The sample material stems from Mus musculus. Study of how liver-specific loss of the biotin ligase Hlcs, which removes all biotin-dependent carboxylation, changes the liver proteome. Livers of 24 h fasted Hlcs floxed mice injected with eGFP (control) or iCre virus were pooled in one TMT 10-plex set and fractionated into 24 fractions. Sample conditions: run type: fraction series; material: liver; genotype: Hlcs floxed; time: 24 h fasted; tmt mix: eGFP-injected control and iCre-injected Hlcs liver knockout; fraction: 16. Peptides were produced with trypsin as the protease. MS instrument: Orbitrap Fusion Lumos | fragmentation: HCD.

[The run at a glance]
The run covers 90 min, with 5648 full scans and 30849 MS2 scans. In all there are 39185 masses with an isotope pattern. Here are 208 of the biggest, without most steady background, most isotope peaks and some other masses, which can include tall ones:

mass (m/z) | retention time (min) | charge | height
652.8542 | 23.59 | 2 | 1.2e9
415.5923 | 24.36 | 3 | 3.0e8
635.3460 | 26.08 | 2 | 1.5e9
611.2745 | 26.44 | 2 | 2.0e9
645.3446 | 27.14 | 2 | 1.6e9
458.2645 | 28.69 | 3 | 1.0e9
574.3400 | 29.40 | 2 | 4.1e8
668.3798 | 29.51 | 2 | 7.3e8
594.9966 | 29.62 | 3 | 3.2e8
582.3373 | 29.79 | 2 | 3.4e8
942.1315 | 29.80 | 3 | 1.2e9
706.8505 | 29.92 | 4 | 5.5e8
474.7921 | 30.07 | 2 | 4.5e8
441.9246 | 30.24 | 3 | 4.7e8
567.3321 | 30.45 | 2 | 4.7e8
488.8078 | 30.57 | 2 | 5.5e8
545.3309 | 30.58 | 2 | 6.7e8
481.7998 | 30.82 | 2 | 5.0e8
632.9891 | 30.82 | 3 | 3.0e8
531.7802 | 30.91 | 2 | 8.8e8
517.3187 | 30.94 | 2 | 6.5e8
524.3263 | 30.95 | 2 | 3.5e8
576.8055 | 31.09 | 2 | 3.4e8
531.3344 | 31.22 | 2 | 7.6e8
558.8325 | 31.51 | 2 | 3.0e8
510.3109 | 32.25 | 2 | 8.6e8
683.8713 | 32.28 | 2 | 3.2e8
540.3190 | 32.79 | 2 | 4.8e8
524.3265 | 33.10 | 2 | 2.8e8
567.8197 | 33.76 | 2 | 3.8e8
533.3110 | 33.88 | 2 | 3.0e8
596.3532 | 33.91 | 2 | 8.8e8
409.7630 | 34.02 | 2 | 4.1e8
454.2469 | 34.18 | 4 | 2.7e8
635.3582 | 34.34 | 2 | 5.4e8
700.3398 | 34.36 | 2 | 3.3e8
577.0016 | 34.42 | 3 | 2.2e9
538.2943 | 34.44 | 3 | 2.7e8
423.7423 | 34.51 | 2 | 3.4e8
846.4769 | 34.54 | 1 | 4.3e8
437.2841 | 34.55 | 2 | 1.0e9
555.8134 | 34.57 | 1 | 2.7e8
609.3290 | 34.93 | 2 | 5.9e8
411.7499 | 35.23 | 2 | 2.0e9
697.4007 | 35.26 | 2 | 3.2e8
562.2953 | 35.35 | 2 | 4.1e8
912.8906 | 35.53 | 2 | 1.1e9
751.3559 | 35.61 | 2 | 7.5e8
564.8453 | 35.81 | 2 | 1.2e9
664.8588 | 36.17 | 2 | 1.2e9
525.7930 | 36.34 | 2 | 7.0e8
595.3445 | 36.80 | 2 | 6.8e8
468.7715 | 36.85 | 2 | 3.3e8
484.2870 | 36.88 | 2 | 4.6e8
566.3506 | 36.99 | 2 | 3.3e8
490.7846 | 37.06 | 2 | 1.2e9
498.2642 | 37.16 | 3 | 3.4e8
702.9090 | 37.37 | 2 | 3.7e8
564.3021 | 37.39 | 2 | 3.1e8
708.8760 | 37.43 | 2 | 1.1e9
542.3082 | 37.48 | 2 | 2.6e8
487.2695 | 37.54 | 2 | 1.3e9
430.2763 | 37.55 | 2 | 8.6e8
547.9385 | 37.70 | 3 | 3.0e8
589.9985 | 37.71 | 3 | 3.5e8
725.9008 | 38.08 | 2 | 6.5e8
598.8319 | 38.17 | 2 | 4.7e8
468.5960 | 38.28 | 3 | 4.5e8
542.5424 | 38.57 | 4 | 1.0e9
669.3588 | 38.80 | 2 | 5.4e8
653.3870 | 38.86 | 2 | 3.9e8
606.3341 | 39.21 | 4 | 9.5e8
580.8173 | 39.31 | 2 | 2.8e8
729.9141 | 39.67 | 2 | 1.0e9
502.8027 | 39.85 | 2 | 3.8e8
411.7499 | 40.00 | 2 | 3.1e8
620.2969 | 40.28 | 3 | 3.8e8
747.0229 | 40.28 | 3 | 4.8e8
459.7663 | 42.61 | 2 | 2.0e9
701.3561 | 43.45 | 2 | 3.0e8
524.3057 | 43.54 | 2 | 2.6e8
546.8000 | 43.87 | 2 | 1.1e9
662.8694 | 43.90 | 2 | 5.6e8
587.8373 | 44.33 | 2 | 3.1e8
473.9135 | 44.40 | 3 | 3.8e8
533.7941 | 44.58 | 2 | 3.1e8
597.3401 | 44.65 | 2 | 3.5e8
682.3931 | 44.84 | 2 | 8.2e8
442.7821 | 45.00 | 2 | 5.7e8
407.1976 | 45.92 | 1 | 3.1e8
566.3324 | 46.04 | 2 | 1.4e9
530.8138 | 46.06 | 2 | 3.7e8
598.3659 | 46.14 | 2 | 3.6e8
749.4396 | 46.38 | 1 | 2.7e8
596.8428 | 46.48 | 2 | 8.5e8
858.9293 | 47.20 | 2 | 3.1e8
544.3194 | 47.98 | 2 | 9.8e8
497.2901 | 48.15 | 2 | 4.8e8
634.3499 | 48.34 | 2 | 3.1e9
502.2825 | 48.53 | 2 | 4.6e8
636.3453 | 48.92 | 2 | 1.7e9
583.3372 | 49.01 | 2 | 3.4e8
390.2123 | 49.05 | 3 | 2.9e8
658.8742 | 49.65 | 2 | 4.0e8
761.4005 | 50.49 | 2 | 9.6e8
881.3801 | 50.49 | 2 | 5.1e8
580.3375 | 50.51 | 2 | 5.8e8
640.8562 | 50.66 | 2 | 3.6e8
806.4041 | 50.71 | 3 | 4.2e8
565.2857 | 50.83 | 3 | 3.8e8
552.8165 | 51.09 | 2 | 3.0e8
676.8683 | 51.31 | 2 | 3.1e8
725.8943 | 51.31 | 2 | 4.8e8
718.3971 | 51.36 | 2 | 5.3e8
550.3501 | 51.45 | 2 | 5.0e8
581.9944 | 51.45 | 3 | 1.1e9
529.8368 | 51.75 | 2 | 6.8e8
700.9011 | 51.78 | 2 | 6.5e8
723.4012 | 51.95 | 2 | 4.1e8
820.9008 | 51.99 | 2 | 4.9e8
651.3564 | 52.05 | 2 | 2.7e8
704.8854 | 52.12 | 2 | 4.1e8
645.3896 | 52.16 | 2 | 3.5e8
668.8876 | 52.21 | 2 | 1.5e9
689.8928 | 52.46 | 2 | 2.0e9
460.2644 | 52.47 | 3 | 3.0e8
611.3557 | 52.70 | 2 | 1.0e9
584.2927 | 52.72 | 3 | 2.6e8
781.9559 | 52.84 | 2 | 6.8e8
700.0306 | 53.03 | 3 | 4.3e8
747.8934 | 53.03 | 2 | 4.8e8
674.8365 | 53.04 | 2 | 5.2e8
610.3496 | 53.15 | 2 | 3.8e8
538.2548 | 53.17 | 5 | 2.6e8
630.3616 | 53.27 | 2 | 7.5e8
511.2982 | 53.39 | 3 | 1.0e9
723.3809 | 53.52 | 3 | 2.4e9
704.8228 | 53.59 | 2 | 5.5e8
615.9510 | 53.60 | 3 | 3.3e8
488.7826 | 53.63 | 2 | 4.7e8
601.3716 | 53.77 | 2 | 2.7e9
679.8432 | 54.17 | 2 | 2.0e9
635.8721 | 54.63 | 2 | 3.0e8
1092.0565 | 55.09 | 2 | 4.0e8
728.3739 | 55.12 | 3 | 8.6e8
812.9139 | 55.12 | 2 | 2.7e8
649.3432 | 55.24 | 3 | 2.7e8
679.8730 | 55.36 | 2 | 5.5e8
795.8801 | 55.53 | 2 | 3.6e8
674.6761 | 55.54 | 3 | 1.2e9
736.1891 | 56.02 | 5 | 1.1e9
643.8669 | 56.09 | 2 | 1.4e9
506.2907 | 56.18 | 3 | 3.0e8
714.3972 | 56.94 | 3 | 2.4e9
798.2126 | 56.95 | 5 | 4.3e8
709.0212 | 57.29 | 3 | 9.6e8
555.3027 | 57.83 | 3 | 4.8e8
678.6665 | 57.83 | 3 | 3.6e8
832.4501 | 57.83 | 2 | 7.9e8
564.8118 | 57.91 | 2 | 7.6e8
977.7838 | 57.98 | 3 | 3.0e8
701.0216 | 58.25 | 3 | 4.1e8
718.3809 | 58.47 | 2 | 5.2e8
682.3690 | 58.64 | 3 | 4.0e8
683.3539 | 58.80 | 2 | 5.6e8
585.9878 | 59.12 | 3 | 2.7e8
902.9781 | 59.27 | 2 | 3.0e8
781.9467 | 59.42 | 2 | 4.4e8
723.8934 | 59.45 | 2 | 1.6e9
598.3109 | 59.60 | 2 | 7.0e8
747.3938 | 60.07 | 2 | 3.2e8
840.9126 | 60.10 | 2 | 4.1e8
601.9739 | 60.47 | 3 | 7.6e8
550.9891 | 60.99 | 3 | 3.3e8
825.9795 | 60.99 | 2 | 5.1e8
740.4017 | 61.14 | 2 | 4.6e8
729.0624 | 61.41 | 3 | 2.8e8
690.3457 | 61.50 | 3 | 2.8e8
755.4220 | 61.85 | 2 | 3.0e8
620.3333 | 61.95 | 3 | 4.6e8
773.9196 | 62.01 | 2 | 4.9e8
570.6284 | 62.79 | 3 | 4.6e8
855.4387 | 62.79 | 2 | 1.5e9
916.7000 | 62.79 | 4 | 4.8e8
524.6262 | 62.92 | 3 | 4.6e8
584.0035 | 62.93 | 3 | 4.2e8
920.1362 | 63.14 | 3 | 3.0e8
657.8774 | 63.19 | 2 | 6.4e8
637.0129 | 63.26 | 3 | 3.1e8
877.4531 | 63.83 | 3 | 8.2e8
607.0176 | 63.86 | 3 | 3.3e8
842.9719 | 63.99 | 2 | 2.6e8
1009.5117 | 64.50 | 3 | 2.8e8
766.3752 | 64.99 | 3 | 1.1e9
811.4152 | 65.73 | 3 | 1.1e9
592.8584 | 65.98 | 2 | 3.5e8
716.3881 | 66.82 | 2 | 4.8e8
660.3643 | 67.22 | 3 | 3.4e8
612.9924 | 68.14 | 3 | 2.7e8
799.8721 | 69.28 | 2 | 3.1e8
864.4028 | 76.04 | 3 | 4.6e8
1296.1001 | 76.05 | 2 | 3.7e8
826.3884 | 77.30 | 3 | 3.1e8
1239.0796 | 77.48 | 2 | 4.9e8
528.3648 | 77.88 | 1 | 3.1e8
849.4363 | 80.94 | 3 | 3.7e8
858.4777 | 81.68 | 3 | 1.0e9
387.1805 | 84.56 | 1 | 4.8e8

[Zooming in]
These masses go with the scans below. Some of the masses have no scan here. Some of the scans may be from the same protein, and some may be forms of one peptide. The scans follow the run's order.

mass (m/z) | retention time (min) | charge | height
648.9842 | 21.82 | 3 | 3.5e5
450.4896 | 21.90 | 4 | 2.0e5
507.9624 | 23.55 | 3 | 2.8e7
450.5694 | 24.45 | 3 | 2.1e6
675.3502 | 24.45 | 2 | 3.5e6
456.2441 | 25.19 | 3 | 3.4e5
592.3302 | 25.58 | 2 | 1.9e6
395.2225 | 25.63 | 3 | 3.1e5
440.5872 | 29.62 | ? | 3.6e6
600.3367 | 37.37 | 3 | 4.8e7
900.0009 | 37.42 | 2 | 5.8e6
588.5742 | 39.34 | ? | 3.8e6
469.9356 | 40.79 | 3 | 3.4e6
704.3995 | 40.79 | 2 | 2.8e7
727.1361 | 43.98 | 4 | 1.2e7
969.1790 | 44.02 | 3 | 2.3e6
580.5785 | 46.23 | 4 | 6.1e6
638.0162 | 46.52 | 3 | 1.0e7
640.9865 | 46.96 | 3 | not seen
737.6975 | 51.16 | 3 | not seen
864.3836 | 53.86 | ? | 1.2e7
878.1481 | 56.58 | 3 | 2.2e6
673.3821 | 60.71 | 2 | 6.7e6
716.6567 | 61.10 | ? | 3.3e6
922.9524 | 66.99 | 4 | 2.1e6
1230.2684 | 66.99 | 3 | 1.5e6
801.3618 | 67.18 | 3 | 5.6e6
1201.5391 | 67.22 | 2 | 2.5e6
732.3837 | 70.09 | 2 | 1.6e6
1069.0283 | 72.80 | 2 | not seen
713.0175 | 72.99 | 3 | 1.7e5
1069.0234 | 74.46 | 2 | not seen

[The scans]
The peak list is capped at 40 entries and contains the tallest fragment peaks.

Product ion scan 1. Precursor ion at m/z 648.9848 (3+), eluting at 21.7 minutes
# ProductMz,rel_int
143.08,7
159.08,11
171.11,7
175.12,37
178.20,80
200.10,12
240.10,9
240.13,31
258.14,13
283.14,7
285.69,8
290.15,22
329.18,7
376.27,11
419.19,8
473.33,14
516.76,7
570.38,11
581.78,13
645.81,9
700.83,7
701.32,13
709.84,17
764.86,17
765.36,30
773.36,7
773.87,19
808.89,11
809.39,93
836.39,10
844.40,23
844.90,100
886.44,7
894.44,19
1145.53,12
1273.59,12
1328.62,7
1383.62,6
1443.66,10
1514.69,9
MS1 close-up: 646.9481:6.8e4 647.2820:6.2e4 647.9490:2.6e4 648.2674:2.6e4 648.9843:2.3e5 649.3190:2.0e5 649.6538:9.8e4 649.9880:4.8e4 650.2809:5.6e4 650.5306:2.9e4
Likeliest peptide: ASVAAQQQEETQRVEDR
Confidence: 0.99
Other possibilities: none found
Interpreted peaks:
| m/z | ion |
|---|---|
| 175.12 | y1 |
| 290.15 | y2 |
| 419.19 | y3 |
| 516.76 | y8++ |
| 773.36 | y12++ |
| 808.89 | y13++ |
| 844.40 | y14++ |
| 159.08 | b2 |
| 258.14 | b3 |
| 329.18 | b4 |
| 886.44 | y7-NH3 |
| 764.86 | y12-NH3++ |
| 240.13 | b3-H2O |
| 765.36 | y12-NH3++ M+1 |

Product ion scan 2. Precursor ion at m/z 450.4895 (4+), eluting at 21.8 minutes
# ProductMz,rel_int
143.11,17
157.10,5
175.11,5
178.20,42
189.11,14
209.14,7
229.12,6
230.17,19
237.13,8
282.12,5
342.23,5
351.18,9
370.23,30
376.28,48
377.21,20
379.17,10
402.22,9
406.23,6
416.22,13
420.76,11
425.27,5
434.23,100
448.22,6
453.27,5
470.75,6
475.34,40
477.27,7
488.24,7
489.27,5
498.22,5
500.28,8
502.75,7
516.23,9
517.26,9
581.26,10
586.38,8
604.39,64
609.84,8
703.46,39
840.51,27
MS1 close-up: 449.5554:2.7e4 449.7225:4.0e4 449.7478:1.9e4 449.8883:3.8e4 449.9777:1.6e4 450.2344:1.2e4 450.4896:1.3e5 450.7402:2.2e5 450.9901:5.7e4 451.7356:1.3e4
Likeliest peptide: (tmt)-M(ox)GM(ox)PSGHHVEVK(tmt)
Confidence: 0.99
Other possibilities: none found
Interpreted peaks:
| m/z | ion |
|---|---|
| 376.28 | y1 |
| 475.34 | y2 |
| 604.39 | y3 |
| 703.46 | y4 |
| 840.51 | y5 |
| 420.76 | y5++ |
| 609.84 | y9++ |
| 377.21 | b1 |
| 434.23 | b2 |
| 581.26 | b3 |
| 586.38 | y3-H2O |
| 370.23 | b2-CH4SO |
| 416.22 | b2-H2O |
| 517.26 | b3-CH4SO |
| 406.23 | a2 |
| 209.14 | internal HV-CO |
| 229.12 | internal VE |
| 237.13 | internal HV |
| 282.12 | internal SGH |
| 379.17 | internal PSGH |
| 516.23 | internal PSGHH |
| 230.17 | whole tag |

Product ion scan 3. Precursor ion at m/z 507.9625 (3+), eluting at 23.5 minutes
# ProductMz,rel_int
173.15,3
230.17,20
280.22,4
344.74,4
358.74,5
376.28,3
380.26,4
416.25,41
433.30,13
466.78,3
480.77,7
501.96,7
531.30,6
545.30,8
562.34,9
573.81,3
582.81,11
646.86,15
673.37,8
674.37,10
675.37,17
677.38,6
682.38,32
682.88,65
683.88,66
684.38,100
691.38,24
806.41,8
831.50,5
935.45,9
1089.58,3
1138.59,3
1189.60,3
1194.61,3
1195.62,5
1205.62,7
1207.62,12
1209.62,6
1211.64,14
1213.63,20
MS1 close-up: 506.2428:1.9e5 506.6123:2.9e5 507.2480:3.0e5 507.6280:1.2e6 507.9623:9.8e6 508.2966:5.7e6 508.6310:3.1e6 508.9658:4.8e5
Likeliest peptide: (tmt)-K(tmt)EDEEGK(tmt)
Confidence: 0.99
Other possibilities: none found
Interpreted peaks:
| m/z | ion |
|---|---|
| 376.28 | y1 |
| 433.30 | y2 |
| 562.34 | y3 |
| 691.38 | y4 |
| 806.41 | y5 |
| 935.45 | y6 |
| 358.74 | b2++ |
| 831.50 | b3 |
| 416.25 | b3++ |
| 480.77 | b4++ |
| 1089.58 | b5 |
| 545.30 | b5++ |
| 573.81 | b6++ |
| 673.37 | y4-H2O |
| 501.96 | precursor-H2O+++ |
| 230.17 | whole tag |

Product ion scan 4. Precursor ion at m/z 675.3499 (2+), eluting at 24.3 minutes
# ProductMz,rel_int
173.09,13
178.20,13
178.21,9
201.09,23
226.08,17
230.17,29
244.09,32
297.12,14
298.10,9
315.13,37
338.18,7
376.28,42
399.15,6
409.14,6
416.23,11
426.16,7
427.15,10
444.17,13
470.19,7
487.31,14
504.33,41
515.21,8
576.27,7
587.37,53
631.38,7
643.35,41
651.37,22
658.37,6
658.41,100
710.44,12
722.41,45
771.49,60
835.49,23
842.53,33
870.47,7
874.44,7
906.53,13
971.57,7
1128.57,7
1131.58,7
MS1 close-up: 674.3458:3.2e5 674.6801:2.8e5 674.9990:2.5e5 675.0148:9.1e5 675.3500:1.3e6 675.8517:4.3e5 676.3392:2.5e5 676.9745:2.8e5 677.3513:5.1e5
Likeliest peptide: AENEALAM(ox)QK(tmt)
Confidence: 0.99
Other possibilities: none found
Interpreted peaks:
| m/z | ion |
|---|---|
| 376.28 | y1 |
| 504.33 | y2 |
| 651.37 | y3 |
| 722.41 | y4 |
| 835.49 | y5 |
| 906.53 | y6 |
| 201.09 | b2 |
| 315.13 | b3 |
| 444.17 | b4 |
| 515.21 | b5 |
| 487.31 | y2-NH3 |
| 587.37 | y3-CH4SO |
| 658.41 | y4-CH4SO |
| 771.49 | y5-CH4SO |
| 842.53 | y6-CH4SO |
| 971.57 | y7-CH4SO |
| 297.12 | b3-H2O |
| 298.10 | b3-NH3 |
| 426.16 | b4-H2O |
| 427.15 | b4-NH3 |
| 173.09 | a2 |
| 643.35 | precursor-CH4SO++ |
| 226.08 | internal EN-H2O |
| 244.09 | internal EN |
| 230.17 | whole tag |

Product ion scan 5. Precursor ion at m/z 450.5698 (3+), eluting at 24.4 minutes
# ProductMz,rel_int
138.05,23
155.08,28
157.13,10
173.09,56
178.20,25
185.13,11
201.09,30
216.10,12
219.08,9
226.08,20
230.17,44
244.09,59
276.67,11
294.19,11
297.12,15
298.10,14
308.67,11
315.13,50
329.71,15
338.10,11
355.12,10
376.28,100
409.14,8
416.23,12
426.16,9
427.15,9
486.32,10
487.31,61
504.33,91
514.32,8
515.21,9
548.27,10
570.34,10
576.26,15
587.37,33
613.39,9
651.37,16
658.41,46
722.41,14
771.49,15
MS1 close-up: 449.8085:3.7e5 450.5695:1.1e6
Same neutral mass as scan 4, in a different charge state and at about the same time. Shared peaks include that scan's b2, b3, b5, y1, y2, y3 and y4.
Likeliest peptide: AENEALAM(ox)QK(tmt)
Confidence: 0.99
Other possibilities: none found
Interpreted peaks:
| m/z | ion |
|---|---|
| 376.28 | y1 |
| 504.33 | y2 |
| 651.37 | y3 |
| 722.41 | y4 |
| 201.09 | b2 |
| 315.13 | b3 |
| 515.21 | b5 |
| 486.32 | y2-H2O |
| 487.31 | y2-NH3 |
| 587.37 | y3-CH4SO |
| 658.41 | y4-CH4SO |
| 771.49 | y5-CH4SO |
| 297.12 | b3-H2O |
| 298.10 | b3-NH3 |
| 426.16 | b4-H2O |
| 427.15 | b4-NH3 |
| 173.09 | a2 |
| 157.13 | internal AL-CO |
| 185.13 | internal AL |
| 216.10 | internal EN-CO |
| 219.08 | internal AM(ox) |
| 226.08 | internal EN-H2O |
| 244.09 | internal EN |
| 230.17 | whole tag |

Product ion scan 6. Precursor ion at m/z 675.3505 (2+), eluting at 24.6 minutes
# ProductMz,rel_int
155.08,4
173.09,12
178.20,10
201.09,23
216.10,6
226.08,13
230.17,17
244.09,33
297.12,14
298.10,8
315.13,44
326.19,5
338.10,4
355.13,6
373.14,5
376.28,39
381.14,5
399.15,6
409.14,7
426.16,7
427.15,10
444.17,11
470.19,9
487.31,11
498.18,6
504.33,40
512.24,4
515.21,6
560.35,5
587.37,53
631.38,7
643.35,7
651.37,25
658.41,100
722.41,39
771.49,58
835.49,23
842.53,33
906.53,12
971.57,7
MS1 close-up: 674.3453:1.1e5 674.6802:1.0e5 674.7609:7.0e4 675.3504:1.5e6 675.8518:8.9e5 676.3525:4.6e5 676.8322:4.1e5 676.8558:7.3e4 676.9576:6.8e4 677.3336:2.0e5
The same neutral mass as scan 5, at another charge and at about the same time. Shared peaks include that scan's b2, b3, b5, y1, y2, y3 and y4.
Likeliest peptide: AENEALAM(ox)QK(tmt)
Confidence: 0.99
Other possibilities: none found
Interpreted peaks:
| m/z | ion |
|---|---|
| 376.28 | y1 |
| 504.33 | y2 |
| 651.37 | y3 |
| 722.41 | y4 |
| 835.49 | y5 |
| 906.53 | y6 |
| 201.09 | b2 |
| 315.13 | b3 |
| 444.17 | b4 |
| 515.21 | b5 |
| 487.31 | y2-NH3 |
| 587.37 | y3-CH4SO |
| 658.41 | y4-CH4SO |
| 771.49 | y5-CH4SO |
| 842.53 | y6-CH4SO |
| 971.57 | y7-CH4SO |
| 297.12 | b3-H2O |
| 298.10 | b3-NH3 |
| 426.16 | b4-H2O |
| 427.15 | b4-NH3 |
| 498.18 | b5-NH3 |
| 173.09 | a2 |
| 643.35 | precursor-CH4SO++ |
| 216.10 | internal EN-CO |
| 226.08 | internal EN-H2O |
| 244.09 | internal EN |
| 355.13 | internal ENE-H2O |
| 373.14 | internal ENE |
| 230.17 | whole tag |

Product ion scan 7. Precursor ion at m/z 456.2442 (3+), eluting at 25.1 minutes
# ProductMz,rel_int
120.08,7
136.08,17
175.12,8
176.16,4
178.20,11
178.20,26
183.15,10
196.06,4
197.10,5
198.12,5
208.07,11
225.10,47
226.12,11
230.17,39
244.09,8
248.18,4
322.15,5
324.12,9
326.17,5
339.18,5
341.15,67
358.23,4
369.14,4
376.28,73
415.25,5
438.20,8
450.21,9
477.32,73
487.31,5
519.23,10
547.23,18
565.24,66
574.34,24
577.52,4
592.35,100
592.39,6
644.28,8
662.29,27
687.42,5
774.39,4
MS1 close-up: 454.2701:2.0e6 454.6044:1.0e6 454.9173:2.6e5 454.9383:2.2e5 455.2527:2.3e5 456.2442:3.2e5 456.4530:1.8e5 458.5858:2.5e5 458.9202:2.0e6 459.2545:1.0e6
Likeliest peptide: SHPQDPIDTK(tmt)
Confidence: 0.99
Other possibilities: none found
Interpreted peaks:
| m/z | ion |
|---|---|
| 376.28 | y1 |
| 477.32 | y2 |
| 592.35 | y3 |
| 225.10 | b2 |
| 322.15 | b3 |
| 450.21 | b4 |
| 565.24 | b5 |
| 662.29 | b6 |
| 574.34 | y3-H2O |
| 687.42 | y4-H2O |
| 547.23 | b5-H2O |
| 644.28 | b6-H2O |
| 197.10 | a2 |
| 198.12 | internal PQ-CO |
| 226.12 | internal PQ |
| 244.09 | internal QD |
| 326.17 | internal DPI |
| 341.15 | internal PQD |
| 438.20 | internal PQDP |
| 230.17 | whole tag |

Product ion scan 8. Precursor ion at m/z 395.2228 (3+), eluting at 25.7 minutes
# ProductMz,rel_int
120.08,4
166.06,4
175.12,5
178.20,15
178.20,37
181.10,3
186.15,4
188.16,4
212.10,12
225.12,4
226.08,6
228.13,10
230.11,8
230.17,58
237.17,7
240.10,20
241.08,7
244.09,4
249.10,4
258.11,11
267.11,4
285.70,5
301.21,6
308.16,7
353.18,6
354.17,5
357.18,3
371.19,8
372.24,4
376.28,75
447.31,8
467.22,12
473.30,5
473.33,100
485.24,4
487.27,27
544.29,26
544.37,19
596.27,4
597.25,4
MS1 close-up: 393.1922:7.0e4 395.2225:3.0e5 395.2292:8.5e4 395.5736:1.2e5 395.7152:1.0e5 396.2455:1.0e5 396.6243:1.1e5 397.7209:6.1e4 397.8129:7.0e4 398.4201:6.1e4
Likeliest peptide: QELNEPPK(tmt)
Confidence: 0.99
Other possibilities: none found
Interpreted peaks:
| m/z | ion |
|---|---|
| 376.28 | y1 |
| 473.33 | y2 |
| 237.17 | y2++ |
| 285.70 | y3++ |
| 258.11 | b2 |
| 371.19 | b3 |
| 485.24 | b4 |
| 240.10 | b2-H2O |
| 241.08 | b2-NH3 |
| 353.18 | b3-H2O |
| 354.17 | b3-NH3 |
| 467.22 | b4-H2O |
| 596.27 | b5-H2O |
| 597.25 | b5-NH3 |
| 230.11 | a2 |
| 226.08 | internal NE-H2O |
| 228.13 | internal LN |
| 244.09 | internal NE |
| 357.18 | internal ELN |
| 230.17 | whole tag |

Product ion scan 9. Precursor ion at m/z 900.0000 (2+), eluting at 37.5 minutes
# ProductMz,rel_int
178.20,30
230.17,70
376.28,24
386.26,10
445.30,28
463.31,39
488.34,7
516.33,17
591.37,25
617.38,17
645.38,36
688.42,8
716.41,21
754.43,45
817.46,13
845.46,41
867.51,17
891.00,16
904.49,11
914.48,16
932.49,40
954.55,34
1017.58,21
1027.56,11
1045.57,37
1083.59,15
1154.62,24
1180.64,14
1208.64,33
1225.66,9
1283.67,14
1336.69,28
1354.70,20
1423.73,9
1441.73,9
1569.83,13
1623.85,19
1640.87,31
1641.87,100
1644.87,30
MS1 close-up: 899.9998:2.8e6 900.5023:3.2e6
Likeliest peptide: SK(tmt)AEAESLYQSK(tmt)
Confidence: 0.95
Other possibilities: none found
Interpreted peaks:
| m/z | ion |
|---|---|
| 376.28 | y1 |
| 463.31 | y2 |
| 591.37 | y3 |
| 754.43 | y4 |
| 867.51 | y5 |
| 954.55 | y6 |
| 1083.59 | y7 |
| 1154.62 | y8 |
| 1283.67 | y9 |
| 1354.70 | y10 |
| 445.30 | b2 |
| 516.33 | b3 |
| 645.38 | b4 |
| 716.41 | b5 |
| 845.46 | b6 |
| 932.49 | b7 |
| 1045.57 | b8 |
| 1208.64 | b9 |
| 1336.69 | b10 |
| 1423.73 | b11 |
| 914.48 | b7-H2O |
| 1027.56 | b8-H2O |
| 488.34 | a3 |
| 617.38 | a4 |
| 688.42 | a5 |
| 817.46 | a6 |
| 904.49 | a7 |
| 1017.58 | a8 |
| 1180.64 | a9 |
| 891.00 | precursor-H2O++ |
| 230.17 | whole tag |

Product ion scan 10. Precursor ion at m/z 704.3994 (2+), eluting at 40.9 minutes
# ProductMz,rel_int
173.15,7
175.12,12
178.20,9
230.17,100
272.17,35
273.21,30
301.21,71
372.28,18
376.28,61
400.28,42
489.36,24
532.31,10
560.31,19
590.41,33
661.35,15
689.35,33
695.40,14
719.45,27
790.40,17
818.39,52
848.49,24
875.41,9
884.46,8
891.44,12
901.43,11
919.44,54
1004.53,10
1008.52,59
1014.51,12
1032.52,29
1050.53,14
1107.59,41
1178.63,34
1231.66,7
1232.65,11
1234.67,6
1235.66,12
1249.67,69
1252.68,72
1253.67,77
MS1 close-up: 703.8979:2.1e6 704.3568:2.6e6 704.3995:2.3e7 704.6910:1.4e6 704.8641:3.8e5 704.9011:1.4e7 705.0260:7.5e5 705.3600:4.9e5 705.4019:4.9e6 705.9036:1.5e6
Likeliest peptide: (tmt)-AVC(cam)EETLK(tmt)
Confidence: 0.99
Other possibilities: none found
Interpreted peaks:
| m/z | ion |
|---|---|
| 376.28 | y1 |
| 489.36 | y2 |
| 590.41 | y3 |
| 719.45 | y4 |
| 848.49 | y5 |
| 1008.52 | y6 |
| 1107.59 | y7 |
| 301.21 | b1 |
| 400.28 | b2 |
| 560.31 | b3 |
| 689.35 | b4 |
| 818.39 | b5 |
| 919.44 | b6 |
| 1032.52 | b7 |
| 901.43 | b6-H2O |
| 1014.51 | b7-H2O |
| 273.21 | a1 |
| 372.28 | a2 |
| 532.31 | a3 |
| 661.35 | a4 |
| 790.40 | a5 |
| 891.44 | a6 |
| 1004.53 | a7 |
| 695.40 | precursor-H2O++ |
| 230.17 | whole tag |

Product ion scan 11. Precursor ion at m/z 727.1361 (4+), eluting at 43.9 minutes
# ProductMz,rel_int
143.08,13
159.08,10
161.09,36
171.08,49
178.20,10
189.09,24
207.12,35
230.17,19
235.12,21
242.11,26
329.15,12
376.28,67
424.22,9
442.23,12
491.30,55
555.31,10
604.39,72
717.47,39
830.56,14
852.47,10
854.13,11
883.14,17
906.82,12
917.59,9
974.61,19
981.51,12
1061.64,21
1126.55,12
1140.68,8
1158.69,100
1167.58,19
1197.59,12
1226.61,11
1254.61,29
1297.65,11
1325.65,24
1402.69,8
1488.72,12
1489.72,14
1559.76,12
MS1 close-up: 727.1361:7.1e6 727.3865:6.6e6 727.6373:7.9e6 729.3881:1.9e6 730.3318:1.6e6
Likeliest peptide: TSASGEEANSRPVVQPHPSGSLIIDK(tmt)
Confidence: 0.90
Other possibilities: none found
Interpreted peaks:
| m/z | ion |
|---|---|
| 376.28 | y1 |
| 491.30 | y2 |
| 604.39 | y3 |
| 717.47 | y4 |
| 830.56 | y5 |
| 917.59 | y6 |
| 974.61 | y7 |
| 1061.64 | y8 |
| 1158.69 | y9 |
| 189.09 | b2 |
| 1140.68 | y9-H2O |
| 171.08 | b2-H2O |
| 242.11 | b3-H2O |
| 329.15 | b4-H2O |
| 161.09 | a2 |
| 159.08 | internal SA |
| 207.12 | internal PH-CO |
| 235.12 | internal PH |
| 442.23 | internal PSGSL |
| 555.31 | internal PSGSLI |
| 230.17 | whole tag |

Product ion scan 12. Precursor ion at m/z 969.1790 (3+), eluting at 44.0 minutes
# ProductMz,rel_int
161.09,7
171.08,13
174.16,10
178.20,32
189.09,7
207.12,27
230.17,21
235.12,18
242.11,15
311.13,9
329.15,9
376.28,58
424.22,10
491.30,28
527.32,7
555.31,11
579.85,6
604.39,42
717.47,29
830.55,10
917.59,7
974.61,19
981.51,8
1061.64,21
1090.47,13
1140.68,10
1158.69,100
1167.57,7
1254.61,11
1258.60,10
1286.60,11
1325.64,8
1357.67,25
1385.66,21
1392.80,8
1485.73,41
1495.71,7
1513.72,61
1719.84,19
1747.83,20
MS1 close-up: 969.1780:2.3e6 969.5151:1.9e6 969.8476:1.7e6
Same neutral mass as scan 11, in a different charge state and at about the same time. Shared peaks include scan 11's y2, y3, y4, y5, y6, y7, y8 and y9.
Likeliest peptide: TSASGEEANSRPVVQPHPSGSLIIDK(tmt)
Confidence: 0.99
Other possibilities: none found
Interpreted peaks:
| m/z | ion |
|---|---|
| 376.28 | y1 |
| 491.30 | y2 |
| 604.39 | y3 |
| 717.47 | y4 |
| 830.55 | y5 |
| 917.59 | y6 |
| 974.61 | y7 |
| 1061.64 | y8 |
| 1158.69 | y9 |
| 579.85 | y9++ |
| 1392.80 | y11 |
| 189.09 | b2 |
| 1090.47 | b11 |
| 1286.60 | b13 |
| 1385.66 | b14 |
| 1513.72 | b15 |
| 1747.83 | b17 |
| 1140.68 | y9-H2O |
| 171.08 | b2-H2O |
| 242.11 | b3-H2O |
| 329.15 | b4-H2O |
| 1495.71 | b15-H2O |
| 161.09 | a2 |
| 1258.60 | a13 |
| 1357.67 | a14 |
| 1485.73 | a15 |
| 1719.84 | a17 |
| 207.12 | internal PH-CO |
| 235.12 | internal PH |
| 555.31 | internal PSGSLI |
| 230.17 | whole tag |

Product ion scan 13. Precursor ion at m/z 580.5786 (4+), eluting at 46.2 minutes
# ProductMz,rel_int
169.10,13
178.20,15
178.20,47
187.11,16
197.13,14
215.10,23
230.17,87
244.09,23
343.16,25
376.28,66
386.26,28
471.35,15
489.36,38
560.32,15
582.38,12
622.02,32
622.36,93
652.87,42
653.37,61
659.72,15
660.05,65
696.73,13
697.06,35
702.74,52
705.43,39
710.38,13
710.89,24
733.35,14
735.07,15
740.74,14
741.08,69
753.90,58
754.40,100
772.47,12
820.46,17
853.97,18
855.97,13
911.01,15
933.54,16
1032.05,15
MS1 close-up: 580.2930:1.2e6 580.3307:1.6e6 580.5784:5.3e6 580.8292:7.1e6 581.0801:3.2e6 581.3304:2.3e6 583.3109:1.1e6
Likeliest peptide: VDQLK(tmt)SDQSRLDSELK(tmt)
Confidence: 0.99
Other possibilities: none found
Interpreted peaks:
| m/z | ion |
|---|---|
| 376.28 | y1 |
| 489.36 | y2 |
| 705.43 | y4 |
| 820.46 | y5 |
| 933.54 | y6 |
| 652.87 | y9++ |
| 710.38 | y10++ |
| 753.90 | y11++ |
| 622.02 | y12+++ |
| 659.72 | y13+++ |
| 740.74 | y15+++ |
| 215.10 | b2 |
| 343.16 | b3 |
| 471.35 | y2-H2O |
| 187.11 | a2 |
| 560.32 | internal K(tmt)SD |
| 230.17 | whole tag |
| 653.37 | y9++ M+1 |
| 754.40 | y11++ M+1 |

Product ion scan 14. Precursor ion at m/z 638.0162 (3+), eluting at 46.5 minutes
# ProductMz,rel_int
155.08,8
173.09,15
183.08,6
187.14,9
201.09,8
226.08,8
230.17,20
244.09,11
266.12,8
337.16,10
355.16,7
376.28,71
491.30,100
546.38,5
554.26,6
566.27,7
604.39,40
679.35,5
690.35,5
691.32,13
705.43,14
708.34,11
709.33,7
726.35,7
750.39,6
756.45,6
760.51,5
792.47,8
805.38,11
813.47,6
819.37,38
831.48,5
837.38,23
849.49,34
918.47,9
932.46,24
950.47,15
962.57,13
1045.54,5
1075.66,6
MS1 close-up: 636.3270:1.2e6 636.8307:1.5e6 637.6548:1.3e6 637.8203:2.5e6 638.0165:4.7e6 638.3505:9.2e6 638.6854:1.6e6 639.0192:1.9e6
Likeliest peptide: EAATQAHQILGSTIDK(tmt)
Confidence: 0.99
Other possibilities: none found
Interpreted peaks:
| m/z | ion |
|---|---|
| 376.28 | y1 |
| 491.30 | y2 |
| 604.39 | y3 |
| 705.43 | y4 |
| 792.47 | y5 |
| 849.49 | y6 |
| 962.57 | y7 |
| 1075.66 | y8 |
| 201.09 | b2 |
| 709.33 | b7 |
| 837.38 | b8 |
| 950.47 | b9 |
| 831.48 | y6-H2O |
| 183.08 | b2-H2O |
| 554.26 | b6-H2O |
| 691.32 | b7-H2O |
| 819.37 | b8-H2O |
| 932.46 | b9-H2O |
| 1045.54 | b10-H2O |
| 173.09 | a2 |
| 266.12 | internal HQ |
| 337.16 | internal QAH |
| 230.17 | whole tag |

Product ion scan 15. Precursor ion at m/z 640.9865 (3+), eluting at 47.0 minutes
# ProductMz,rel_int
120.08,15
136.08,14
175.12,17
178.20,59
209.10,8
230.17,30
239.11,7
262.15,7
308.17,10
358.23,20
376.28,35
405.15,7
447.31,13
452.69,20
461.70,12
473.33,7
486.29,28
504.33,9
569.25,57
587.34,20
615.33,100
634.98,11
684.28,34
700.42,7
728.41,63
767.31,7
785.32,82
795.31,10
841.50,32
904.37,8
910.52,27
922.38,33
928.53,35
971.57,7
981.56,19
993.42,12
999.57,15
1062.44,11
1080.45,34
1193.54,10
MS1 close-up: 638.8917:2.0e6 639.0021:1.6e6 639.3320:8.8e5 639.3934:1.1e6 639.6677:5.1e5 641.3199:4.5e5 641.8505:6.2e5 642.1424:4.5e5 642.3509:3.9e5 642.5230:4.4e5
Likeliest peptide: (tmt)-QQELLSAHTDFC(cam)SR
Confidence: 0.99
Other possibilities: none found
Interpreted peaks:
| m/z | ion |
|---|---|
| 175.12 | y1 |
| 262.15 | y2 |
| 569.25 | y4 |
| 684.28 | y5 |
| 785.32 | y6 |
| 922.38 | y7 |
| 461.70 | y7++ |
| 993.42 | y8 |
| 1080.45 | y9 |
| 1193.54 | y10 |
| 358.23 | b1 |
| 486.29 | b2 |
| 615.33 | b3 |
| 728.41 | b4 |
| 841.50 | b5 |
| 928.53 | b6 |
| 999.57 | b7 |
| 405.15 | y3-NH3 |
| 767.31 | y6-H2O |
| 904.37 | y7-H2O |
| 452.69 | y7-H2O++ |
| 1062.44 | y9-H2O |
| 910.52 | b6-H2O |
| 981.56 | b7-H2O |
| 587.34 | a3 |
| 700.42 | a4 |
| 971.57 | a7 |
| 634.98 | precursor-H2O+++ |
| 209.10 | internal AH |
| 239.11 | internal HT |
| 120.08 | Imm-F |
| 230.17 | whole tag |

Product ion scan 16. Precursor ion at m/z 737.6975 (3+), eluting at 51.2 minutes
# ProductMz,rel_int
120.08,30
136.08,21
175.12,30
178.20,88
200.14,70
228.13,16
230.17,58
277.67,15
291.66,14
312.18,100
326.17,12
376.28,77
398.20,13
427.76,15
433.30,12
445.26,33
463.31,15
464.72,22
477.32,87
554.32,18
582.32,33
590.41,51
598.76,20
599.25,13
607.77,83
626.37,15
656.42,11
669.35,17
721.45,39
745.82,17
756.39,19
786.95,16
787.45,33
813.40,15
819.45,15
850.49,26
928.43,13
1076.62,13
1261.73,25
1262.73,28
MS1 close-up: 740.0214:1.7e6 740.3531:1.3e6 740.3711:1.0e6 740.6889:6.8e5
Likeliest peptide: (tmt)-SQHSSGN(deam)GNDFEMITK(tmt)
Confidence: 0.99
Other possibilities: none found
Interpreted peaks:
| m/z | ion |
|---|---|
| 376.28 | y1 |
| 477.32 | y2 |
| 590.41 | y3 |
| 721.45 | y4 |
| 850.49 | y5 |
| 445.26 | b2 |
| 582.32 | b3 |
| 291.66 | b3++ |
| 669.35 | b4 |
| 756.39 | b5 |
| 813.40 | b6 |
| 928.43 | b7 |
| 464.72 | b7++ |
| 607.77 | b10++ |
| 745.82 | b12++ |
| 326.17 | b4-H2O++ |
| 398.20 | b6-H2O++ |
| 598.76 | b10-H2O++ |
| 599.25 | b10-NH3++ |
| 554.32 | a3 |
| 120.08 | Imm-F |
| 230.17 | whole tag |

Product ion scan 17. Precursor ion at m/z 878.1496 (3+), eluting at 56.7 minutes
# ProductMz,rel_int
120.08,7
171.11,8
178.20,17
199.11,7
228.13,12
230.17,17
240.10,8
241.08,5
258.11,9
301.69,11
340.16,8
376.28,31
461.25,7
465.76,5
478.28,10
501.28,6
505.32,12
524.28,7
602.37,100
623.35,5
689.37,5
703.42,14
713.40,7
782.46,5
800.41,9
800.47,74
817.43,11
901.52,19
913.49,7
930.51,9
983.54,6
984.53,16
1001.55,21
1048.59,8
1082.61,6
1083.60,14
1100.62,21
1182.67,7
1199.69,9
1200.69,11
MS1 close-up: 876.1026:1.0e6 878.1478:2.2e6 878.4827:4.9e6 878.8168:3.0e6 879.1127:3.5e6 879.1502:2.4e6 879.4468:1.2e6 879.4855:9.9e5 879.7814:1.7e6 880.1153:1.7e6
Likeliest peptide: QVIHPNQIAVVQEQFTPTPEK(tmt)
Confidence: 0.99
Other possibilities: none found
Interpreted peaks:
| m/z | ion |
|---|---|
| 376.28 | y1 |
| 505.32 | y2 |
| 602.37 | y3 |
| 301.69 | y3++ |
| 703.42 | y4 |
| 800.47 | y5 |
| 901.52 | y6 |
| 1048.59 | y7 |
| 228.13 | b2 |
| 478.28 | b4 |
| 689.37 | b6 |
| 817.43 | b7 |
| 930.51 | b8 |
| 465.76 | b8++ |
| 1001.55 | b9 |
| 501.28 | b9++ |
| 1100.62 | b10 |
| 1199.69 | b11 |
| 782.46 | y5-H2O |
| 461.25 | b4-NH3 |
| 800.41 | b7-NH3 |
| 913.49 | b8-NH3 |
| 983.54 | b9-H2O |
| 984.53 | b9-NH3 |
| 1082.61 | b10-H2O |
| 1083.60 | b10-NH3 |
| 1182.67 | b11-NH3 |
| 171.11 | internal AV |
| 199.11 | internal TP |
| 240.10 | internal QE-H2O |
| 258.11 | internal QE |
| 340.16 | internal PNQ |
| 524.28 | internal PNQIA |
| 623.35 | internal PNQIAV |
| 120.08 | Imm-F |
| 230.17 | whole tag |
| 1200.69 | b11 M+1 |

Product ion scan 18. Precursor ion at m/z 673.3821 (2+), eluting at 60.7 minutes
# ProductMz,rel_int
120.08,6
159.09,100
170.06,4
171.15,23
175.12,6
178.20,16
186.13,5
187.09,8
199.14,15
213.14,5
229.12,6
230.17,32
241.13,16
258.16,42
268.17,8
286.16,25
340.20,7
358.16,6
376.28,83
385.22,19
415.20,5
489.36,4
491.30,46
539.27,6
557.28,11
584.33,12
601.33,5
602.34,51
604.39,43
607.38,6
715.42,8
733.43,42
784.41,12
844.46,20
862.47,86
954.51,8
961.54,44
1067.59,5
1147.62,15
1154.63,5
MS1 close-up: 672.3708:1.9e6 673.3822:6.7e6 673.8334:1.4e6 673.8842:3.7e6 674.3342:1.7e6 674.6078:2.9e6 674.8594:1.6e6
Likeliest peptide: VVWVEEIDK(tmt)
Confidence: 0.50
Other possibilities: VVWVEELDK(tmt), 0.50
Leucine and isoleucine cannot be told apart here.
Interpreted peaks, taking the likeliest candidate:
| m/z | ion |
|---|---|
| 376.28 | y1 |
| 491.30 | y2 |
| 604.39 | y3 |
| 733.43 | y4 |
| 862.47 | y5 |
| 961.54 | y6 |
| 1147.62 | y7 |
| 199.14 | b2 |
| 385.22 | b3 |
| 715.42 | y4-H2O |
| 844.46 | y5-H2O |
| 171.15 | a2 |
| 229.12 | internal VE |
| 258.16 | internal VW-CO |
| 286.16 | internal VW |
| 358.16 | internal VEE |
| 415.20 | internal WVE |
| 159.09 | Imm-W |
| 230.17 | whole tag |

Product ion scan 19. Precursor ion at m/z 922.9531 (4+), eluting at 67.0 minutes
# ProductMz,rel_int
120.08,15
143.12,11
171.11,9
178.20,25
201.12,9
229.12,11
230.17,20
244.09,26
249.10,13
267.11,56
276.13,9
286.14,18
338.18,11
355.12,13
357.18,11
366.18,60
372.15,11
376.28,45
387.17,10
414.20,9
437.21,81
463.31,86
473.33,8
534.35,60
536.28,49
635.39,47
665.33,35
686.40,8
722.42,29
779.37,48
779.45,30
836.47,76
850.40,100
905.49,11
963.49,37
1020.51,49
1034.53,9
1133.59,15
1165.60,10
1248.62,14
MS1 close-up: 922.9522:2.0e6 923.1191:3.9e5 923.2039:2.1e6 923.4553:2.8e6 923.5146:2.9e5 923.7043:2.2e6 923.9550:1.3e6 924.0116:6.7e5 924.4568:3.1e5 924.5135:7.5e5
Likeliest peptide: (ac)-SHVAVENALGLDQQFAGLDLNSSDNQSGGSTASK(tmt)
Confidence: 0.99
Other possibilities: none found
Interpreted peaks:
| m/z | ion |
|---|---|
| 376.28 | y1 |
| 463.31 | y2 |
| 534.35 | y3 |
| 635.39 | y4 |
| 722.42 | y5 |
| 779.45 | y6 |
| 836.47 | y7 |
| 1165.60 | y10 |
| 267.11 | b2 |
| 366.18 | b3 |
| 437.21 | b4 |
| 536.28 | b5 |
| 665.33 | b6 |
| 779.37 | b7 |
| 850.40 | b8 |
| 963.49 | b9 |
| 1020.51 | b10 |
| 1133.59 | b11 |
| 1248.62 | b12 |
| 905.49 | y8-H2O |
| 1034.53 | y9-NH3 |
| 249.10 | b2-H2O |
| 338.18 | a3 |
| 143.12 | internal VA-CO |
| 171.11 | internal VA |
| 201.12 | internal VE-CO |
| 229.12 | internal VE |
| 244.09 | internal EN |
| 276.13 | internal QF |
| 286.14 | internal GLD |
| 357.18 | internal LDQ |
| 372.15 | internal DQQ |
| 414.20 | internal AVEN |
| 120.08 | Imm-F |
| 230.17 | whole tag |

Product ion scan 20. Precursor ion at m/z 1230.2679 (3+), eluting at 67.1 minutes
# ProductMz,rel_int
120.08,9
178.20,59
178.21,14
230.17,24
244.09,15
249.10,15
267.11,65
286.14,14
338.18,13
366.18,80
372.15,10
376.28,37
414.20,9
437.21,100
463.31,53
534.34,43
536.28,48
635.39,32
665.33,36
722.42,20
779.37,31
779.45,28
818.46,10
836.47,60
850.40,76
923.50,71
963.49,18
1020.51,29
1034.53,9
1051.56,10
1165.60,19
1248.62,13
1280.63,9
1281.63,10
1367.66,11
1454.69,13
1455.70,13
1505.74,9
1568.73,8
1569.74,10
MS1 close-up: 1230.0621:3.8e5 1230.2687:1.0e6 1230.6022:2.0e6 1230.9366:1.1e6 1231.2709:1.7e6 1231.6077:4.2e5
The same neutral mass as scan 19, in a different charge state and at about the same time. Shared peaks include scan 19's y1, y2, y3, y4, y5, y6, y7 and y10.
Likeliest peptide: (ac)-SHVAVENALGLDQQFAGLDLNSSDNQSGGSTASK(tmt)
Confidence: 0.99
Other possibilities: none found
Interpreted peaks:
| m/z | ion |
|---|---|
| 376.28 | y1 |
| 463.31 | y2 |
| 534.34 | y3 |
| 635.39 | y4 |
| 722.42 | y5 |
| 779.45 | y6 |
| 836.47 | y7 |
| 923.50 | y8 |
| 1051.56 | y9 |
| 1165.60 | y10 |
| 1280.63 | y11 |
| 1367.66 | y12 |
| 1454.69 | y13 |
| 1568.73 | y14 |
| 267.11 | b2 |
| 366.18 | b3 |
| 437.21 | b4 |
| 536.28 | b5 |
| 665.33 | b6 |
| 779.37 | b7 |
| 850.40 | b8 |
| 963.49 | b9 |
| 1020.51 | b10 |
| 1248.62 | b12 |
| 818.46 | y7-H2O |
| 1034.53 | y9-NH3 |
| 249.10 | b2-H2O |
| 338.18 | a3 |
| 244.09 | internal EN |
| 286.14 | internal GLD |
| 372.15 | internal DQQ |
| 414.20 | internal AVEN |
| 120.08 | Imm-F |
| 230.17 | whole tag |
| 1281.63 | y11 M+1 |
| 1455.70 | y13 M+1 |
| 1569.74 | y14 M+1 |

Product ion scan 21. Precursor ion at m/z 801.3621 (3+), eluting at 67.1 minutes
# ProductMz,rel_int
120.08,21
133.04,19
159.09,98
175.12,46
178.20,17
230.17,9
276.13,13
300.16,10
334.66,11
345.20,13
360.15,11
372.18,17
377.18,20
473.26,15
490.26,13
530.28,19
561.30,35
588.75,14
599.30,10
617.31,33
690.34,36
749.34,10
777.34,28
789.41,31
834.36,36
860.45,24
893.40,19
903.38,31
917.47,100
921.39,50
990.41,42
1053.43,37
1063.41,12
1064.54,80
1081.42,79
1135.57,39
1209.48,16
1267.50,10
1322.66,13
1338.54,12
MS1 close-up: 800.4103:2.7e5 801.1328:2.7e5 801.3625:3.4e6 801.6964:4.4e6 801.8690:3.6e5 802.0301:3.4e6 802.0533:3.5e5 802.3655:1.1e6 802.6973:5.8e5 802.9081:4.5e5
Likeliest peptide: (tmt)-DQGSC(cam)GSC(cam)WAFGAVEAISDR
Confidence: 0.99
Other possibilities: none found
Interpreted peaks:
| m/z | ion |
|---|---|
| 175.12 | y1 |
| 377.18 | y3 |
| 490.26 | y4 |
| 561.30 | y5 |
| 690.34 | y6 |
| 789.41 | y7 |
| 860.45 | y8 |
| 917.47 | y9 |
| 1064.54 | y10 |
| 1135.57 | y11 |
| 345.20 | b1 |
| 473.26 | b2 |
| 530.28 | b3 |
| 617.31 | b4 |
| 777.34 | b5 |
| 834.36 | b6 |
| 921.39 | b7 |
| 1081.42 | b8 |
| 1267.50 | b9 |
| 1338.54 | b10 |
| 360.15 | y3-NH3 |
| 599.30 | b4-H2O |
| 903.38 | b7-H2O |
| 1063.41 | b8-H2O |
| 749.34 | a5 |
| 893.40 | a7 |
| 1053.43 | a8 |
| 276.13 | internal AFG |
| 300.16 | internal AVE |
| 120.08 | Imm-F |
| 133.04 | Imm-C(cam) |
| 159.09 | Imm-W |
| 230.17 | whole tag |

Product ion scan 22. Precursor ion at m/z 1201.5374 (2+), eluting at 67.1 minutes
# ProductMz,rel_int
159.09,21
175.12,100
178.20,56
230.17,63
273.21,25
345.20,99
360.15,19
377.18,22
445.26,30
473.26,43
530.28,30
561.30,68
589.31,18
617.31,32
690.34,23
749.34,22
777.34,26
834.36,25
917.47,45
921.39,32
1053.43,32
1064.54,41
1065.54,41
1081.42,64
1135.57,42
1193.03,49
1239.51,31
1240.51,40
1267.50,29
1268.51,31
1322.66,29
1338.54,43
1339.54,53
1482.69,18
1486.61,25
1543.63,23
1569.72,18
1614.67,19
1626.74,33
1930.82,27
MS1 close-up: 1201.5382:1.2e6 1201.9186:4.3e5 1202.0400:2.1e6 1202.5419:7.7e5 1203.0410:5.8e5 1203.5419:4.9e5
Same neutral mass as scan 21, in a different charge state and at about the same time. Shared peaks include that scan's b10, y1, y3, y5, y6, y9, y10 and y11.
Likeliest peptide: (tmt)-DQGSC(cam)GSC(cam)WAFGAVEAISDR
Confidence: 0.99
Other possibilities: none found
Interpreted peaks:
| m/z | ion |
|---|---|
| 175.12 | y1 |
| 377.18 | y3 |
| 561.30 | y5 |
| 690.34 | y6 |
| 917.47 | y9 |
| 1064.54 | y10 |
| 1135.57 | y11 |
| 345.20 | b1 |
| 473.26 | b2 |
| 530.28 | b3 |
| 617.31 | b4 |
| 777.34 | b5 |
| 834.36 | b6 |
| 921.39 | b7 |
| 1081.42 | b8 |
| 1267.50 | b9 |
| 1338.54 | b10 |
| 360.15 | y3-NH3 |
| 445.26 | a2 |
| 589.31 | a4 |
| 749.34 | a5 |
| 1053.43 | a8 |
| 1239.51 | a9 |
| 1193.03 | precursor-NH3++ |
| 159.09 | Imm-W |
| 230.17 | whole tag |
| 1065.54 | y10 M+1 |
| 1240.51 | a9 M+1 |
| 1268.51 | b9 M+1 |
| 1339.54 | b10 M+1 |

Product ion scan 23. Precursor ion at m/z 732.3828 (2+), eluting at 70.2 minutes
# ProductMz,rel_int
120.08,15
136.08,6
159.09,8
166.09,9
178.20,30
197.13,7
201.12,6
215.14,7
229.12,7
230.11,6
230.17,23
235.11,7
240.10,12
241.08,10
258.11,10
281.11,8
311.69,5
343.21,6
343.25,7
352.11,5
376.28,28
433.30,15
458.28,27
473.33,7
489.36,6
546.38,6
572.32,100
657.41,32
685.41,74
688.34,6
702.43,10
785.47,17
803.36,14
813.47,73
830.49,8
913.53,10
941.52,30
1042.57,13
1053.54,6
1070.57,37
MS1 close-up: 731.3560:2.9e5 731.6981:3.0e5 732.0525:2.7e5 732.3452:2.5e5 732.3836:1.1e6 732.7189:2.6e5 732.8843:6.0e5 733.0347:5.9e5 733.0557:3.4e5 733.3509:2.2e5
Likeliest peptide: (tmt)-LDNLQQEIDF
Confidence: 0.99
Other possibilities: none found
Interpreted peaks:
| m/z | ion |
|---|---|
| 166.09 | y1 |
| 281.11 | y2 |
| 343.25 | b1 |
| 458.28 | b2 |
| 572.32 | b3 |
| 685.41 | b4 |
| 813.47 | b5 |
| 941.52 | b6 |
| 1070.57 | b7 |
| 1053.54 | b7-NH3 |
| 657.41 | a4 |
| 785.47 | a5 |
| 913.53 | a6 |
| 1042.57 | a7 |
| 201.12 | internal ID-CO |
| 229.12 | internal ID |
| 230.11 | internal QE-CO |
| 240.10 | internal QE-H2O |
| 258.11 | internal QE |
| 120.08 | Imm-F |
| 230.17 | whole tag |

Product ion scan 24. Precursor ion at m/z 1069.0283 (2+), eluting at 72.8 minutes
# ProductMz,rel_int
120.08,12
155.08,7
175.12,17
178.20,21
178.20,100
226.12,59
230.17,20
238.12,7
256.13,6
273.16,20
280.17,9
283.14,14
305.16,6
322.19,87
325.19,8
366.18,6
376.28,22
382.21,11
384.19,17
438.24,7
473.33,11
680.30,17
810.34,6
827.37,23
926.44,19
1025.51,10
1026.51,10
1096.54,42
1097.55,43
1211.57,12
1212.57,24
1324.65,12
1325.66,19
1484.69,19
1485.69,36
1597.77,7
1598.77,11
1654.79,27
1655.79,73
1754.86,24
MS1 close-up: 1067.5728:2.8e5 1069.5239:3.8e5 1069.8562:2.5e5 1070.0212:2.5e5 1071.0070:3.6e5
Likeliest peptide: TGPQVGLC(cam)LDAVVFGGEDFR
Confidence: 0.99
Other possibilities: none found
Interpreted peaks:
| m/z | ion |
|---|---|
| 175.12 | y1 |
| 322.19 | y2 |
| 680.30 | y6 |
| 827.37 | y7 |
| 926.44 | y8 |
| 1025.51 | y9 |
| 1096.54 | y10 |
| 1211.57 | y11 |
| 1324.65 | y12 |
| 1484.69 | y13 |
| 1597.77 | y14 |
| 1654.79 | y15 |
| 256.13 | b3 |
| 384.19 | b4 |
| 305.16 | y2-NH3 |
| 810.34 | y7-NH3 |
| 238.12 | b3-H2O |
| 366.18 | b4-H2O |
| 283.14 | internal GPQ |
| 325.19 | internal PQV |
| 382.21 | internal GPQV |
| 120.08 | Imm-F |
| 1026.51 | y9 M+1 |
| 1097.55 | y10 M+1 |
| 1325.66 | y12 M+1 |
| 1598.77 | y14 M+1 |

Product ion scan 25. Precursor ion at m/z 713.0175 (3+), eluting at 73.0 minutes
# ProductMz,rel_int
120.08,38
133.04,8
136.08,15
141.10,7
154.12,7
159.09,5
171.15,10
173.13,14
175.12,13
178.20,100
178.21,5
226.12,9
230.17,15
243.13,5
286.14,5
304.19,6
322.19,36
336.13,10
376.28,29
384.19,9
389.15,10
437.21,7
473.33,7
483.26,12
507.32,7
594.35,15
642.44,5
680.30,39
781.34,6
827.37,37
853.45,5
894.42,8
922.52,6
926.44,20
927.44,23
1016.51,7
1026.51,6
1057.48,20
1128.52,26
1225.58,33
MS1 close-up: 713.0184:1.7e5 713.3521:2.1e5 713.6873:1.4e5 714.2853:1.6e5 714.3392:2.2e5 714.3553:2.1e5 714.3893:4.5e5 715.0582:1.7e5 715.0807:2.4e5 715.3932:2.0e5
Same neutral mass as scan 24, at another charge and at about the same time. Shared peaks include scan 24's b4, y1, y2, y6, y7 and y8.
Likeliest peptide: TGPQVGLC(cam)LDAVVFGGEDFR
Confidence: 0.90
Other possibilities: none found
Interpreted peaks:
| m/z | ion |
|---|---|
| 175.12 | y1 |
| 322.19 | y2 |
| 437.21 | y3 |
| 680.30 | y6 |
| 827.37 | y7 |
| 926.44 | y8 |
| 384.19 | b4 |
| 483.26 | b5 |
| 286.14 | internal DAV |
| 389.15 | internal C(cam)LD |
| 120.08 | Imm-F |
| 133.04 | Imm-C(cam) |

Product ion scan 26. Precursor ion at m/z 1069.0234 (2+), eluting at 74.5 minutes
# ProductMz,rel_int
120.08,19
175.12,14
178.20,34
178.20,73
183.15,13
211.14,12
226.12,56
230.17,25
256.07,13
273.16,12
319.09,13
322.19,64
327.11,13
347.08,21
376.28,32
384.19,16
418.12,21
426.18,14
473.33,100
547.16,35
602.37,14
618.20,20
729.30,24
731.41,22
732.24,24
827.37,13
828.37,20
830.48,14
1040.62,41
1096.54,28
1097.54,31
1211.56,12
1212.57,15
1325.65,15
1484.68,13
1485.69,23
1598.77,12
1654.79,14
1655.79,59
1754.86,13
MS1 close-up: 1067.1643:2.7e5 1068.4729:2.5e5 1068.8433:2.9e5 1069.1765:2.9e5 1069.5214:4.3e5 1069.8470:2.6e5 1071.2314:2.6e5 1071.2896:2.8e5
The same neutral mass as scan 25, in a different charge state. The peaks in common include that scan's b4, y1, y2 and y7.
Likeliest peptide: TGPQVGLC(cam)LDAVVFGGEDFR
Confidence: 0.90
Other possibilities: none found
Interpreted peaks:
| m/z | ion |
|---|---|
| 175.12 | y1 |
| 322.19 | y2 |
| 827.37 | y7 |
| 1096.54 | y10 |
| 1211.56 | y11 |
| 1484.68 | y13 |
| 1654.79 | y15 |
| 384.19 | b4 |
| 120.08 | Imm-F |
| 1097.54 | y10 M+1 |
| 1212.57 | y11 M+1 |
| 1485.69 | y13 M+1 |

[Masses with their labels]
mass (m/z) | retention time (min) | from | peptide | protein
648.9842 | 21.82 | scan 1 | ASVAAQQQEETQRVEDR | Znf598
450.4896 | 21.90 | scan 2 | (tmt)-M(ox)GM(ox)PSGHHVEVK(tmt) | Zc3hav1
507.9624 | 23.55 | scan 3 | (tmt)-K(tmt)EDEEGK(tmt) | Sec62
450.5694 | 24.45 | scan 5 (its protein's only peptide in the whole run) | AENEALAM(ox)QK(tmt) | Bcap31 (rests on one peptide)
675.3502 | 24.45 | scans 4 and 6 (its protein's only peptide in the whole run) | AENEALAM(ox)QK(tmt) | Bcap31 (rests on one peptide)
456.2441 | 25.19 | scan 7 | SHPQDPIDTK(tmt) | Qars1
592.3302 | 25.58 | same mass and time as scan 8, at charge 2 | QELNEPPK(tmt) | Pdlim1
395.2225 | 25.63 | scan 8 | QELNEPPK(tmt) | Pdlim1
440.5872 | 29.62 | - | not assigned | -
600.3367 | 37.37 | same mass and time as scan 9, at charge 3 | SK(tmt)AEAESLYQSK(tmt) | KRT1 of Homo sapiens (or a close relative), a contaminant
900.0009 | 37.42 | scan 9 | SK(tmt)AEAESLYQSK(tmt) | KRT1 of Homo sapiens (or a close relative), a contaminant
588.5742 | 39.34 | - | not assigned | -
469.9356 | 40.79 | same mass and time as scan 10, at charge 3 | (tmt)-AVC(cam)EETLK(tmt) | Clybl
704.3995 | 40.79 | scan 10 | (tmt)-AVC(cam)EETLK(tmt) | Clybl
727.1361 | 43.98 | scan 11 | TSASGEEANSRPVVQPHPSGSLIIDK(tmt) | Pdlim1
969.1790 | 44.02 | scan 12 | TSASGEEANSRPVVQPHPSGSLIIDK(tmt) | Pdlim1
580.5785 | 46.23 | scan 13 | VDQLK(tmt)SDQSRLDSELK(tmt) | KRT1 of Homo sapiens (or a close relative), a contaminant
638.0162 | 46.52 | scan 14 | EAATQAHQILGSTIDK(tmt) | Qars1
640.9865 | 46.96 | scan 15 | (tmt)-QQELLSAHTDFC(cam)SR | Znf598
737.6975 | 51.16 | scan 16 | (tmt)-SQHSSGN(deam)GNDFEMITK(tmt) | Sec62
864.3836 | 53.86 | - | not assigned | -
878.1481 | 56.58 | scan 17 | QVIHPNQIAVVQEQFTPTPEK(tmt) | Clybl
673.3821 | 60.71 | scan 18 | VVWVEEIDK(tmt) (I or L uncertain) | Ddx3x (or a close relative)
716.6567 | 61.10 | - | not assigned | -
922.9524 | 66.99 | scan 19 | (ac)-SHVAVENALGLDQQFAGLDLNSSDNQSGGSTASK(tmt) | Ddx3x
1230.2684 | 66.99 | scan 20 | (ac)-SHVAVENALGLDQQFAGLDLNSSDNQSGGSTASK(tmt) | Ddx3x
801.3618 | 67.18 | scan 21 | (tmt)-DQGSC(cam)GSC(cam)WAFGAVEAISDR | Ctsb
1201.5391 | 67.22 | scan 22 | (tmt)-DQGSC(cam)GSC(cam)WAFGAVEAISDR | Ctsb
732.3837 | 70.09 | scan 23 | (tmt)-LDNLQQEIDF | KRT1 of Homo sapiens (or a close relative), a contaminant
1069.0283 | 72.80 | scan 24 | TGPQVGLC(cam)LDAVVFGGEDFR | Clybl
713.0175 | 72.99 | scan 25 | TGPQVGLC(cam)LDAVVFGGEDFR | Clybl
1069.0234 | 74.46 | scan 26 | TGPQVGLC(cam)LDAVVFGGEDFR | Clybl

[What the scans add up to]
- Scans 1 and 15: 2 peptides of E3 ubiquitin-protein ligase ZNF598 (Znf598, Q80YR4). These scans cover residues 349-365 and 828-841 of its 908 residues.
- Scans 3 and 16: 2 peptides of Translocation protein SEC62 (Sec62, Q8BU14). These scans cover residues 318-324 and 353-368 of its 398 residues.
- Scans 7 and 14: 2 peptides of Glutamine--tRNA ligase (Qars1, Q8BML9). These scans cover residues 35-50 and 96-105 of its 775 residues.
- Scans 8, 11 and 12: 2 peptides of PDZ and LIM domain protein 1 (Pdlim1, O70400). These scans cover residues 165-190 and 202-209 of its 327 residues.
- Scans 9, 13 and 23: 3 peptides of Keratin, type II cytoskeletal 1 (KRT1, P04264, Homo sapiens), a common contaminant. These scans cover residues 242-257, 305-314 and 365-376 of its 644 residues.
- Scans 10, 17, 24, 25 and 26: 3 peptides of Citramalyl-CoA lyase, mitochondrial (Clybl, Q8R4N0). These scans cover residues 179-206 and 268-288 of its 338 residues.
- Scans 18, 19 and 20: 2 peptides of ATP-dependent RNA helicase DDX3X (Ddx3x, Q62167). These scans cover residues 2-35 and 419-427 of its 662 residues. 1 of the peptides could also come from a close relative.